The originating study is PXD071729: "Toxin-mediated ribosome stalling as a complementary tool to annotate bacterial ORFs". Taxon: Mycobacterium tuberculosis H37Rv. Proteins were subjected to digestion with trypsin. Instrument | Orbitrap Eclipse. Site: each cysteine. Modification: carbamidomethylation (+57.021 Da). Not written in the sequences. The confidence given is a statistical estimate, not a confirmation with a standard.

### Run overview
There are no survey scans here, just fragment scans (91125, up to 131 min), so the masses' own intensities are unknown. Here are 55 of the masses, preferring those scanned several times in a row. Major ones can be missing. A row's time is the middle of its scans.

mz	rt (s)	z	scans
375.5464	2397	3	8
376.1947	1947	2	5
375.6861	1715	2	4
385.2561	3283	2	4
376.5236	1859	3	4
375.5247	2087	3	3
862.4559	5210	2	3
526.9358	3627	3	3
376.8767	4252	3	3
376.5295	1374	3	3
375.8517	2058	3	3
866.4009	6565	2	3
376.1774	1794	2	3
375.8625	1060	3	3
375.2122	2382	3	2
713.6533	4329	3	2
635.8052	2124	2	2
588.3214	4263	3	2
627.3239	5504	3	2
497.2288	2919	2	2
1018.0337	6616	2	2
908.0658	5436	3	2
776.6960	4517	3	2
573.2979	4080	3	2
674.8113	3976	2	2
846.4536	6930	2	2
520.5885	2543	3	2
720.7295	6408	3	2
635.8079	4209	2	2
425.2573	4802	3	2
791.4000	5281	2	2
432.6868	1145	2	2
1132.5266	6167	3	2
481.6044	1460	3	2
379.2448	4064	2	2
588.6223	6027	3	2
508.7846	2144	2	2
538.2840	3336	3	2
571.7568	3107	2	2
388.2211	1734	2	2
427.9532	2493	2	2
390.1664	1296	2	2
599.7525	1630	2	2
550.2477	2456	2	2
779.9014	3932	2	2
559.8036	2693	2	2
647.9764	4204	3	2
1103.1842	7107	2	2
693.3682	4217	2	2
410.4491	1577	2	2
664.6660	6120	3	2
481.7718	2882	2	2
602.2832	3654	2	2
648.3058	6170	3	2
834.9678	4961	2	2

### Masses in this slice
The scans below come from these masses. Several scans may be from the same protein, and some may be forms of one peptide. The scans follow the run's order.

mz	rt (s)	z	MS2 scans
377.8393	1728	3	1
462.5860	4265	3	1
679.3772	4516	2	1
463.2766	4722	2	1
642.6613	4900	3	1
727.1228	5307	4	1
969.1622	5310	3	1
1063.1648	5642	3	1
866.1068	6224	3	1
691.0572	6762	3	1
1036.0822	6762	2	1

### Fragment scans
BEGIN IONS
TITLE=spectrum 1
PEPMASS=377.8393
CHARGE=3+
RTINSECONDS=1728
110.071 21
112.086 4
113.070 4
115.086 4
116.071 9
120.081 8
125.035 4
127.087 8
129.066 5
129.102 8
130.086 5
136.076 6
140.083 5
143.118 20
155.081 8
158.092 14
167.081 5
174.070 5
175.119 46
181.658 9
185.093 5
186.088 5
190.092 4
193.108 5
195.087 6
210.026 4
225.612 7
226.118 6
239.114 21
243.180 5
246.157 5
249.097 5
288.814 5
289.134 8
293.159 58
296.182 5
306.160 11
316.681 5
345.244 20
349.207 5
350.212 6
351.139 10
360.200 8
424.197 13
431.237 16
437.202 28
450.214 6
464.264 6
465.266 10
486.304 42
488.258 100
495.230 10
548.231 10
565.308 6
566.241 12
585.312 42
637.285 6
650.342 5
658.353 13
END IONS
Annotated peaks:
ion	m/z
y1 +R	175.119
y2 +M	306.160
y3 +M	437.202
y4 +E	566.241
y5 +A	637.285
b2 +TH	239.114
b4 +QG	424.197
b5 +A	495.230
y1-NH3	158.092
y2-NH3	289.134
y4-H2O	548.231
immonium H	110.071
immonium R-NH3	112.086
Potential peptides:
1. THQGAAEMMR [99%]
From: Probable acyl-CoA dehydrogenase FadE23 (fadE23, P95186)

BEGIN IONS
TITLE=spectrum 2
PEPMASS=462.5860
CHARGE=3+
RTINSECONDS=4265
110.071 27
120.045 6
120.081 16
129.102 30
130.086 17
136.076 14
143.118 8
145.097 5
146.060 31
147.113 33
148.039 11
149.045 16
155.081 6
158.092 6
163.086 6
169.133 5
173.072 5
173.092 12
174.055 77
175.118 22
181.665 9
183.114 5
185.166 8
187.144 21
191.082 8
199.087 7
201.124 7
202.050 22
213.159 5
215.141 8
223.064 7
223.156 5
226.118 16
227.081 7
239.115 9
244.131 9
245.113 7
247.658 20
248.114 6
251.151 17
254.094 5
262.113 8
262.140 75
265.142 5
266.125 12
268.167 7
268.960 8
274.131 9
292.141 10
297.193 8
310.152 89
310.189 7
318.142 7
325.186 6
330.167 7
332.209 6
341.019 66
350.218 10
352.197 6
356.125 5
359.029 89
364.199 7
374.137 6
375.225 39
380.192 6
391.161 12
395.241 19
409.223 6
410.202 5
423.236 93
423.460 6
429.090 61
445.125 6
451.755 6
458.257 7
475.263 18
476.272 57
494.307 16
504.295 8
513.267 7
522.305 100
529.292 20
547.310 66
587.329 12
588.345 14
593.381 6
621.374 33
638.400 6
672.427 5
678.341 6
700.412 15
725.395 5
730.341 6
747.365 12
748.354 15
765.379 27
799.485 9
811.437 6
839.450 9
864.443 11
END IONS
Annotated peaks:
ion	m/z
y1 +K	147.113
y2 +D	262.140
y3 +L	375.225
y4 +T	476.272
y5 +A	547.310
y6 +W[Dioxidation]	765.379
y7 +V	864.443
b2 +AT	173.092
b3 +H	310.152
b4 +I	423.236
b5 +V	522.305
b6 +V	621.374
b7 +W[Dioxidation]	839.450
y1-H2O	129.102
y1-NH3	130.086
y2-H2O	244.131
y2-NH3	245.113
y4-H2O	458.257
y6-H2O	747.365
y6-NH3	748.354
b2-H2O	155.081
b3-H2O	292.141
b5-H2O	504.295
a2	145.097
a4	395.241
a5	494.307
a6	593.381
int IV-CO	185.166
int TL-CO	187.144
int IV	213.159
int TL	215.141
int HI-CO	223.156
int TH	239.115
int HI	251.151
int TLD	330.167
int HIV	350.218
int THI	352.197
int W[Dioxidation]AT	391.161
immonium H	110.071
Potential peptides:
1. ATHIVVW[Dioxidation]ATLDK [90%]
From: Probable acyl-CoA dehydrogenase FadE23 (fadE23, P95186)

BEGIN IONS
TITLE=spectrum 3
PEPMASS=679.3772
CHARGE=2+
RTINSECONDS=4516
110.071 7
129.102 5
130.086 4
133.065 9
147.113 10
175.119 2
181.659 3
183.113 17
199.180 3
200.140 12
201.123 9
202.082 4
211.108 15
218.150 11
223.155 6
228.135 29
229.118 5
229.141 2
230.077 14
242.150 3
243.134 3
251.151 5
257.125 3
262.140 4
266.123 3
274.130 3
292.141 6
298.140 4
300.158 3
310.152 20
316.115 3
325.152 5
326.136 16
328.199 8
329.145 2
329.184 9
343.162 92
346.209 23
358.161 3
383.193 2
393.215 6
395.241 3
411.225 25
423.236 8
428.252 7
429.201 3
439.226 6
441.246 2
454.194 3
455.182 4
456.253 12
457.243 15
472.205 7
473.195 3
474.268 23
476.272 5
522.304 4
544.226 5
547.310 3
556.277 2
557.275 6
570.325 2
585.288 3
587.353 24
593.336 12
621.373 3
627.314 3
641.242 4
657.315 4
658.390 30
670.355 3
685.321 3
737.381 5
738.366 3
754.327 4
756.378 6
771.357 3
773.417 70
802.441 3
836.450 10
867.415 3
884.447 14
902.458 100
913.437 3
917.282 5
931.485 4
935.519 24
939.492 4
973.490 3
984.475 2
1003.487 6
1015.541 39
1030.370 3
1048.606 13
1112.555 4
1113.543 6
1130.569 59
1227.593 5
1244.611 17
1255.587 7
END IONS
Annotated peaks:
ion	m/z
y1 +K	147.113
y2 +D	262.140
y4 +TL	476.272
y5 +A	547.310
y6 +W[Trp->Kynurenin]	737.381
y7 +V	836.450
y8 +V	935.519
y9 +I	1048.606
y10²⁺ +H	593.336
b3 +ATH	310.152
b4 +I	423.236
b5 +V	522.304
b6 +V	621.373
y1-H2O	129.102
y1-NH3	130.086
b3-H2O	292.141
a4	395.241
immonium H	110.071
Potential peptides:
1. ATHIVVW[Trp->Kynurenin]ATLDK [40%]
2. anything else [60%]
From: Probable acyl-CoA dehydrogenase FadE23 (fadE23, P95186), if the peptide is right

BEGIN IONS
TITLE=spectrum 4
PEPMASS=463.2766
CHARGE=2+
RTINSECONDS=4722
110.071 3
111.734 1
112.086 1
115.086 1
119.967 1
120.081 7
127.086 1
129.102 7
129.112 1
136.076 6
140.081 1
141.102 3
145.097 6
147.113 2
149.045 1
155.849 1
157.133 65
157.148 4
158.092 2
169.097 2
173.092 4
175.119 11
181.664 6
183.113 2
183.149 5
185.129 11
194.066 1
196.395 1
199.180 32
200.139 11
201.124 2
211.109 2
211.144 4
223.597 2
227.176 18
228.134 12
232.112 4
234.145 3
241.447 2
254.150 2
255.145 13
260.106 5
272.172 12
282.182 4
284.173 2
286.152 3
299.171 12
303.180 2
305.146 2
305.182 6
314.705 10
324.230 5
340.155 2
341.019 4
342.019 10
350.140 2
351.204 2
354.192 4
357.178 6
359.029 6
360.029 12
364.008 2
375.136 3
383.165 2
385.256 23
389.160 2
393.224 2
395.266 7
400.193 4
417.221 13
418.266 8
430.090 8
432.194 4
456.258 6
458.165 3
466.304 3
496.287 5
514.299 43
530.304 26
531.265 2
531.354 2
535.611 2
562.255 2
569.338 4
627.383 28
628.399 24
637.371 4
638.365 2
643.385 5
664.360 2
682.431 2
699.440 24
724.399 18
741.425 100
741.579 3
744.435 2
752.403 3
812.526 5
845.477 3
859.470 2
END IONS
Annotated peaks:
ion	m/z
y1 +R	175.119
y2 +P	272.172
y3 +L	385.256
y4 +E	514.299
y5 +L	627.383
y6 +N	741.425
b2 +AI	185.129
b3 +N	299.171
y1-NH3	158.092
y2-NH3	255.145
y4-H2O	496.287
y6-NH3	724.399
a2	157.133
int LP-CO	183.149
int IN-CO	200.139
int LP	211.144
int IN	228.134
int NLE	357.178
immonium R-NH3	112.086
Potential peptides:
1. AINLELPR [99%]
From: Probable acyl-CoA dehydrogenase FadE23 (fadE23, P95186)
Looks chimeric with: LLAPILASK, charge 2, m/z 463.31; its peaks: y1 147.113, b2 227.176, y2 234.145, y3 305.182, b4 395.266, y4 418.266, y5 531.354, y6 628.399, y7 699.440, y8 812.526

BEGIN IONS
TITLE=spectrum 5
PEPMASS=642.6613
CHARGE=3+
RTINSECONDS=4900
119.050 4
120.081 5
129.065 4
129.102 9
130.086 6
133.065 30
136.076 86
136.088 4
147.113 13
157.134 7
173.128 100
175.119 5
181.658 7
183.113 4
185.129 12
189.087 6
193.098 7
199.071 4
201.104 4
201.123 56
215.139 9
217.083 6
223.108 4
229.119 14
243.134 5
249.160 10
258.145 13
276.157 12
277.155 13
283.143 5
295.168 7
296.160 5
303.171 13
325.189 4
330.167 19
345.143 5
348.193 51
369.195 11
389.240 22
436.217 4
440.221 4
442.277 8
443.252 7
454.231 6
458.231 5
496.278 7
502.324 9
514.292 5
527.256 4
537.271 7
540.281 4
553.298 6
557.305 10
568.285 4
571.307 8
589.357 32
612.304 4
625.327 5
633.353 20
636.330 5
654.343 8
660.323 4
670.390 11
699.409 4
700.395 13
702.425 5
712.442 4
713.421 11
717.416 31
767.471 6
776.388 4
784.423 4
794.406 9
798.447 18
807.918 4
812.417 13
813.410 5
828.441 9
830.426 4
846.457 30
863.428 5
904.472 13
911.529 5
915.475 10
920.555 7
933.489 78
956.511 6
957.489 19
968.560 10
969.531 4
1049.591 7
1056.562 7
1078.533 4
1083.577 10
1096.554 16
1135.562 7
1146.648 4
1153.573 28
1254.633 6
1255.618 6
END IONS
Annotated peaks:
ion	m/z
y1 +K	147.113
y2 +E	276.157
y3 +L	389.240
y4 +L	502.324
y5 +S	589.357
y6 +Q	717.416
y7 +E	846.457
y8 +S	933.489
y9 +Y	1096.554
y10 +G	1153.573
y11 +T	1254.633
y16²⁺	863.428
b2 +TV	201.123
b3 +E	330.167
b4 +L	443.252
b5 +A	514.292
b6 +G	571.307
b9 +TTG	830.426
y1-H2O	129.102
y1-NH3	130.086
y2-H2O	258.145
y6-H2O	699.409
y6-NH3	700.395
y7-H2O	828.441
y8-H2O	915.475
y9-H2O	1078.533
y10-H2O	1135.562
y10-H2O²⁺	568.285
b2-H2O	183.113
b5-H2O	496.278
b6-H2O	553.298
b7-H2O	654.343
b9-H2O	812.417
a2	173.128
int AG	129.065
int LA-CO	157.134
int LA	185.129
int SE-CO	189.087
int SE-H2O	199.071
int EL-CO	215.139
int SE	217.083
int VE	229.119
int EL	243.134
int SEQ	345.143
immonium Y	136.076
Potential peptides:
1. TVELAGTTGYSEQSLLEK [99%]
From: Probable acyl-CoA dehydrogenase FadE23 (fadE23, P95186)
Looks chimeric with: SLDGLQIDAPVR, charge 2, m/z 642.35; its peaks: y1 175.119, y4 442.277, y5 557.305, y6 670.390, y7 798.447, y8 911.529, y9 968.560, y10 1083.577

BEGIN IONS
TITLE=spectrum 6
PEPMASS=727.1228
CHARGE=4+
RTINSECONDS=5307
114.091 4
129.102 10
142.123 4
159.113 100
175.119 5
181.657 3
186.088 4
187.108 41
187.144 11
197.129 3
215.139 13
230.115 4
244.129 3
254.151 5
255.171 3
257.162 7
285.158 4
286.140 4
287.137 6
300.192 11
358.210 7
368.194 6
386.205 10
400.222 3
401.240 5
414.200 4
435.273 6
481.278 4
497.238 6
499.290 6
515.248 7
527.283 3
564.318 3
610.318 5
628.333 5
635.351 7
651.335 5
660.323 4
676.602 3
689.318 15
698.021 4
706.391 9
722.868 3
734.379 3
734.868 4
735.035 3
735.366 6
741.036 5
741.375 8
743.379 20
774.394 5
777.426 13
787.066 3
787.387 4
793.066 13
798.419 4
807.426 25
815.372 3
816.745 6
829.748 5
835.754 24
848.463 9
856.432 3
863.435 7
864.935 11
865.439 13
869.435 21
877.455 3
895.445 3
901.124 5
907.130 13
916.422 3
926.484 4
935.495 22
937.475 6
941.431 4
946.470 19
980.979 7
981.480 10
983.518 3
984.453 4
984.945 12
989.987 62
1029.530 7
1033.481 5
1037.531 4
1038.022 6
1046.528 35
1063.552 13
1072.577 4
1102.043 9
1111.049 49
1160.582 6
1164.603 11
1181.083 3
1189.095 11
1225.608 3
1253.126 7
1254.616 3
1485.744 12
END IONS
Annotated peaks:
ion	m/z
y1 +R	175.119
y3 +FL	435.273
y4 +E	564.318
y5 +A	635.351
y6 +A	706.391
y7 +A	777.426
y8 +A	848.463
y9 +S	935.495
y10 +Q	1063.552
y11 +T	1164.603
y12²⁺ +H	651.335
y14 +PS	1485.744
y14²⁺	743.379
y15²⁺ +K	807.426
y16²⁺ +D	864.935
y17²⁺ +Y	946.470
y18²⁺ +S	989.987
y18³⁺	660.323
y19²⁺ +I	1046.528
y19³⁺	698.021
y20²⁺ +E	1111.049
y20³⁺	741.036
y21²⁺ +V	1160.582
y22²⁺ +G	1189.095
y22³⁺	793.066
y23³⁺ +A	816.745
y24²⁺ +G	1253.126
y24³⁺	835.754
y25³⁺ +T	869.435
y26³⁺ +L	907.130
b2 +SV	187.108
b3 +L	300.192
b4 +T	401.240
y14-H2O²⁺	734.379
y14-NH3²⁺	734.868
y15-H2O²⁺	798.419
y16-NH3²⁺	856.432
y18-H2O²⁺	980.979
y18-NH3²⁺	981.480
y19-H2O²⁺	1037.531
y19-NH3²⁺	1038.022
y20-H2O²⁺	1102.043
a2	159.113
parent-NH3⁴⁺	722.868
int GAG	186.088
int LT-CO	187.144
int LT-H2O	197.129
int LT	215.139
int TQ	230.115
int DK	244.129
int GAGV	285.158
int GVE	286.140
int QSA	287.137
y14-NH3²⁺ isotope	735.366
y20³⁺ isotope	741.375
y16²⁺ isotope	865.439
Potential peptides:
1. SVLTGAGVEISYDKPSHTQSAAAAEFLR [99%]
From: Probable acyl-CoA dehydrogenase FadE23 (fadE23, P95186)

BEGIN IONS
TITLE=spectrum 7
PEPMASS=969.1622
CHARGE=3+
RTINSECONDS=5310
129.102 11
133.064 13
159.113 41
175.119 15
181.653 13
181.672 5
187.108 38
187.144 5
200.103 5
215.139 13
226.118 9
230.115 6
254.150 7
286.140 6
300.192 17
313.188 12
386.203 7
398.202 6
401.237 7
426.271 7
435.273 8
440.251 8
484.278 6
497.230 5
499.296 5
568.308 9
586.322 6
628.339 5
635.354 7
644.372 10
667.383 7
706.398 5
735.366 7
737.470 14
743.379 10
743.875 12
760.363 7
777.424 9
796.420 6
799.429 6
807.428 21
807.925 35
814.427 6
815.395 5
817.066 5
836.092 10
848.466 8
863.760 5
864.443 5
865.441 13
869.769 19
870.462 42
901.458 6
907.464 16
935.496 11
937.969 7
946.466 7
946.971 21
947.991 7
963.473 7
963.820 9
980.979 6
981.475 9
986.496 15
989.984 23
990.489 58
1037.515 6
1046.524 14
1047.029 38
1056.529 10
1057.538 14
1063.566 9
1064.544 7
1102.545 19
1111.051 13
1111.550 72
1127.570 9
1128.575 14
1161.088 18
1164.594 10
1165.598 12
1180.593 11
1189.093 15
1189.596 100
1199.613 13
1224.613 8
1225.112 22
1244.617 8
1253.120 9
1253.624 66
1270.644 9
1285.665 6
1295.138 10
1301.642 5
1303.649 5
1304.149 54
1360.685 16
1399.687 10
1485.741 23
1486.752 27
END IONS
Same neutral mass as scan 6, in a different charge state and at about the same time. The peaks in common include that scan's y14²⁺, y15²⁺, y17²⁺, y18²⁺, y19²⁺, y20²⁺, y22²⁺ and y24²⁺.
Annotated peaks:
ion	m/z
y1 +R	175.119
y3 +FL	435.273
y5 +AE	635.354
y6 +A	706.398
y7 +A	777.424
y8 +A	848.466
y9 +S	935.496
y10 +Q	1063.566
y11 +T	1164.594
y12 +H	1301.642
y14 +PS	1485.741
y14²⁺	743.379
y15²⁺ +K	807.428
y17²⁺ +YD	946.466
y18²⁺ +S	989.984
y19²⁺ +I	1046.524
y20²⁺ +E	1111.051
y22²⁺ +GV	1189.093
y23²⁺ +A	1224.613
y24²⁺ +G	1253.120
y25²⁺ +T	1303.649
b2 +SV	187.108
b3 +L	300.192
b4 +T	401.237
b7 +GAG	586.322
b9 +VE	814.427
y17-NH3²⁺	937.969
y18-H2O²⁺	980.979
y18-NH3²⁺	981.475
y19-H2O²⁺	1037.515
y20-NH3²⁺	1102.545
y22-NH3²⁺	1180.593
y24-NH3²⁺	1244.617
y25-NH3²⁺	1295.138
b5-H2O	440.251
b7-H2O	568.308
b8-H2O	667.383
b9-H2O	796.420
b21-NH3²⁺	1056.529
b23-NH3²⁺	1127.570
a2	159.113
parent-NH3³⁺	963.473
int TGA	230.115
int GVE	286.140
int KPS	313.188
y14²⁺ isotope	743.875
y15²⁺ isotope	807.925
y11 isotope	1165.598
y23²⁺ isotope	1225.112
y14 isotope	1486.752
Potential peptides:
1. SVLTGAGVEISYDKPSHTQSAAAAEFLR [99%]
From: Probable acyl-CoA dehydrogenase FadE23 (fadE23, P95186)

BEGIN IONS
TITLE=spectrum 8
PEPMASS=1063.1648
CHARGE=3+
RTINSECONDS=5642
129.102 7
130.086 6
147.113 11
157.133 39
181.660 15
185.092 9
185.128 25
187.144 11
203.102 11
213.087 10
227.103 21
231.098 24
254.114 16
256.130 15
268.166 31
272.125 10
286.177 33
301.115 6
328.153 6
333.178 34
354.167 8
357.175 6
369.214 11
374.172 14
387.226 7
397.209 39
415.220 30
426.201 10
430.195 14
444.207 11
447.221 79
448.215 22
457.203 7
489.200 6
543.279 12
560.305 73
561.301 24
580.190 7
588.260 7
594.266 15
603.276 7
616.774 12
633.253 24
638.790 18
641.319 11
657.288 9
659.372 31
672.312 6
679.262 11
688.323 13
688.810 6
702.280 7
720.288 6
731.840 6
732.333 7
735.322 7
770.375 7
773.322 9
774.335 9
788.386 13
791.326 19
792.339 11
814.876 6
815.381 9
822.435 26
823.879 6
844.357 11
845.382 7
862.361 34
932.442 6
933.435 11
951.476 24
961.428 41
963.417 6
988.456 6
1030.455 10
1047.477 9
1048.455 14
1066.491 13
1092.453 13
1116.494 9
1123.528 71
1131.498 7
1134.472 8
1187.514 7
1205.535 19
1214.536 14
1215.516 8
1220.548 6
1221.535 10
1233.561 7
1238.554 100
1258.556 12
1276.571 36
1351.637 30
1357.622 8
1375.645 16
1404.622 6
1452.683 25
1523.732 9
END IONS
Annotated peaks:
ion	m/z
y1 +K	147.113
y3 +GE	333.178
y4 +N	447.221
y5 +I	560.305
y6 +V	659.372
y7 +Y	822.435
y8 +E	951.476
y10 +GD	1123.528
y11 +D	1238.554
y12 +L	1351.637
y13 +T	1452.683
y14 +A	1523.732
b2 +AI	185.128
b3 +T	286.177
b4 +E	415.220
b6 +PE	641.319
b7 +F	788.386
b9 +GS	932.442
b10 +D	1047.477
b12 +SA	1205.535
b13 +A	1276.571
b14 +V	1375.645
y1-H2O	129.102
y1-NH3	130.086
y4-NH3	430.195
y5-NH3	543.279
y11-H2O	1220.548
y11-NH3	1221.535
b3-H2O	268.166
b4-H2O	397.209
b7-H2O	770.375
b11-H2O	1116.494
b12-H2O	1187.514
b13-H2O	1258.556
b14-H2O	1357.622
a2	157.133
a4	387.226
int TT-H2O	185.092
int TT	203.102
int TE-H2O	213.087
int EP	227.103
int TE	231.098
int NGE	301.115
int TEP	328.153
int PEF	374.172
int PEFGSD	633.253
Potential peptides:
1. AITEPEFGSDSAAVSTTATLDGDEYVINGEK [99%]
From: Probable acyl-CoA dehydrogenase FadE23 (fadE23, P95186)

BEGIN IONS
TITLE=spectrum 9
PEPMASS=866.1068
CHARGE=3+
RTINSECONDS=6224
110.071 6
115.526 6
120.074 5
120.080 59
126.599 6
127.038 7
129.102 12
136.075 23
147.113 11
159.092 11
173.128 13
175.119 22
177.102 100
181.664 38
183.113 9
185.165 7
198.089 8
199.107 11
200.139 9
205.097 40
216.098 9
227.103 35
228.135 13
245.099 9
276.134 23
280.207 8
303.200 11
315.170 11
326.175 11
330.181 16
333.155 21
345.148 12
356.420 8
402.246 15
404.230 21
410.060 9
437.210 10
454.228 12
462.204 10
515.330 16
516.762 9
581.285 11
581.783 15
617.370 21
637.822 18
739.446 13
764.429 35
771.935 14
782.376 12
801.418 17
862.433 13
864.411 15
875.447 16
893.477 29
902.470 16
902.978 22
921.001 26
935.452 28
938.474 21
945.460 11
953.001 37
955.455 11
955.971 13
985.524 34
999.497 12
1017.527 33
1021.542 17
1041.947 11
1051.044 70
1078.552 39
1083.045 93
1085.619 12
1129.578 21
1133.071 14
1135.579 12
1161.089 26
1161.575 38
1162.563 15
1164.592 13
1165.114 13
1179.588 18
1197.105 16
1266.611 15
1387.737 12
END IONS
Annotated peaks:
ion	m/z
y1 +R	175.119
y4 +GIG	402.246
y18²⁺	953.001
y19²⁺ +E	1017.527
y20²⁺ +M	1083.045
y22²⁺ +GV	1161.089
b2 +GF	205.097
b3 +A	276.134
b4 +G	333.155
y17-H2O²⁺	893.477
y18-CH4SO²⁺	921.001
y19-CH4SO²⁺	985.524
y20-CH4SO²⁺	1051.044
a2	177.102
int AGV	228.135
immonium F	120.080
Potential peptides:
1. GFAGVMETFDNTRPIVAAM[Oxidation]AVGIGR [90%]
From: Probable acyl-CoA dehydrogenase FadE23 (fadE23, P95186)

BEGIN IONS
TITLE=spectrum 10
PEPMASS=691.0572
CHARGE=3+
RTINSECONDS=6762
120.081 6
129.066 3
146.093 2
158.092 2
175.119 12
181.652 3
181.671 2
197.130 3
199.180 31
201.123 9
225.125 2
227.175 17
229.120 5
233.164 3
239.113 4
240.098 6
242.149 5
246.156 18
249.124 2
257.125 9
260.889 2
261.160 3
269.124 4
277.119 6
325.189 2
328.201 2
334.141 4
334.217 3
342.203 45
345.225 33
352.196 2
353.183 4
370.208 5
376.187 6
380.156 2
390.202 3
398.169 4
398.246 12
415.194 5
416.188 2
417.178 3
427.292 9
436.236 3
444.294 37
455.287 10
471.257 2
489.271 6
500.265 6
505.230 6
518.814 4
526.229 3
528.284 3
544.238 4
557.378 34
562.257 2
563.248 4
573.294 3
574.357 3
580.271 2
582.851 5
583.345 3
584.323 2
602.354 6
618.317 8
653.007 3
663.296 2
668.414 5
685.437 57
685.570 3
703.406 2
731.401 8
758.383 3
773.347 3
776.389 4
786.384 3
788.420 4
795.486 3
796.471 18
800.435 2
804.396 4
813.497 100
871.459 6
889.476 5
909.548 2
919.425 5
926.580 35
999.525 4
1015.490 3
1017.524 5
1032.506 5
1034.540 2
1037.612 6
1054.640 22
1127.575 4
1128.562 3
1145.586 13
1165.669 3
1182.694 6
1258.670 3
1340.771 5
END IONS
Annotated peaks:
ion	m/z
y1 +R	175.119
y2 +A	246.156
y3 +V	345.225
y4 +V	444.294
y5 +L	557.378
y6 +Q	685.437
y7 +Q	813.497
y8 +I	926.580
y9 +Q	1054.640
y10 +Q	1182.694
y12 +GT	1340.771
b2 +IL	227.175
b3 +D	342.203
b4 +I	455.287
b5 +F	602.354
b6 +E	731.401
b7 +G	788.420
b8 +T	889.476
b9 +Q	1017.524
b10 +Q	1145.586
b11 +I	1258.670
y1-NH3	158.092
y3-NH3	328.201
y6-NH3	668.414
y7-NH3	796.471
y8-NH3	909.548
y9-NH3	1037.612
y10-NH3	1165.669
y10-NH3²⁺	583.345
y14-NH3²⁺	800.435
b8-H2O	871.459
b9-H2O	999.525
b10-H2O	1127.575
b10-NH3	1128.562
a2	199.180
a4	427.292
a5	574.357
a6	703.406
int LD-CO	201.123
int LD	229.120
int IF-CO	233.164
int QI	242.149
int FE-CO	249.124
int QQ	257.125
int IF	261.160
int FE	277.119
int FEG	334.141
int QQI	370.208
int DIF	376.187
int IFE	390.202
int GTQQ	415.194
int TQQI	471.257
int LDIF	489.271
int DIFE	505.230
immonium F	120.081
Potential peptides:
1. ILDIFEGTQQIQQLVVAR [99%]
From: Probable acyl-CoA dehydrogenase FadE23 (fadE23, P95186)

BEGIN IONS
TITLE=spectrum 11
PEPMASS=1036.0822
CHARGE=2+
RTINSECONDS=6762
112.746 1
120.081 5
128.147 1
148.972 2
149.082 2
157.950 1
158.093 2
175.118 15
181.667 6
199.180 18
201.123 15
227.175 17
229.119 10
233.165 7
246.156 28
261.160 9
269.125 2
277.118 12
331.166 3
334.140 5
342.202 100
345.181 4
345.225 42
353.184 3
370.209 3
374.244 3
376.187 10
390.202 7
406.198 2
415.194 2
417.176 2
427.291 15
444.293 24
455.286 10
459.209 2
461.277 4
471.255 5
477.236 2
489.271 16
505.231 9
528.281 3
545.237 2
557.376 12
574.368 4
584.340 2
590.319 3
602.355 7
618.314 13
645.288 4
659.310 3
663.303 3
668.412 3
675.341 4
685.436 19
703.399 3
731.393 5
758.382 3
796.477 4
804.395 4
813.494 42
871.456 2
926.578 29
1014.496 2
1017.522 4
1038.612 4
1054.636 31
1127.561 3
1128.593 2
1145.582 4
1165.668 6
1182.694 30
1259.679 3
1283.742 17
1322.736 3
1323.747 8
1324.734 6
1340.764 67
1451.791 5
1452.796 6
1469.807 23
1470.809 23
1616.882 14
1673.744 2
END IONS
Same neutral mass as scan 10, in a different charge state and at about the same time. Shared peaks include that scan's y4, y5, y6, y7, y8, y9, y10 and y12.
Annotated peaks:
ion	m/z
y1 +R	175.118
y2 +A	246.156
y3 +V	345.225
y4 +V	444.293
y5 +L	557.376
y6 +Q	685.436
y7 +Q	813.494
y8 +I	926.578
y9 +Q	1054.636
y10 +Q	1182.694
y11 +T	1283.742
y12 +G	1340.764
y13 +E	1469.807
y14 +F	1616.882
b2 +IL	227.175
b3 +D	342.202
b4 +I	455.286
b5 +F	602.355
b6 +E	731.393
b9 +GTQ	1017.522
b10 +Q	1145.582
y1-NH3	158.093
y6-NH3	668.412
y10-NH3	1165.668
y12-NH3	1323.747
y13-H2O	1451.791
b5-H2O	584.340
b8-H2O	871.456
a2	199.180
a4	427.291
a6	703.399
int LD-CO	201.123
int LD	229.119
int IF-CO	233.165
int IF	261.160
int FE	277.118
int FEG	334.140
int QQI	370.209
int DIF	376.187
int IFE	390.202
int GTQQ	415.194
int TQQI	471.255
int LDIF	489.271
int DIFE	505.231
immonium F	120.081
y13-H2O isotope	1452.796
y13 isotope	1470.809
Potential peptides:
1. ILDIFEGTQQIQQLVVAR [99%]
From: Probable acyl-CoA dehydrogenase FadE23 (fadE23, P95186)

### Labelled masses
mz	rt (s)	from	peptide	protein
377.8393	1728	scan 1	THQGAAEMMR	fadE23
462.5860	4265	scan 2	ATHIVVW[Dioxidation]ATLDK	fadE23
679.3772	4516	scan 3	ATHIVVW[Trp->Kynurenin]ATLDK (only a guess)	fadE23, if the peptide is right
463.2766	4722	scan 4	AINLELPR	fadE23
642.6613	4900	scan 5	TVELAGTTGYSEQSLLEK	fadE23
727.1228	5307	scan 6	SVLTGAGVEISYDKPSHTQSAAAAEFLR	fadE23
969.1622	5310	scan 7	SVLTGAGVEISYDKPSHTQSAAAAEFLR	fadE23
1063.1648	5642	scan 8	AITEPEFGSDSAAVSTTATLDGDEYVINGEK	fadE23
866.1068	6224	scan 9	GFAGVMETFDNTRPIVAAM[Oxidation]AVGIGR	fadE23
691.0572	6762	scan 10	ILDIFEGTQQIQQLVVAR	fadE23
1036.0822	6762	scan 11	ILDIFEGTQQIQQLVVAR	fadE23

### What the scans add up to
- Scans 1, 2, 4, 5, 6, 7, 8, 9, 10 and 11: 8 peptides of Probable acyl-CoA dehydrogenase FadE23 (fadE23, P95186). These scans cover residues 2-9, 18-27, 132-162, 171-182, 243-267, 275-302, 349-366 and 373-390 of its 401 residues. Scan 3 may belong here too.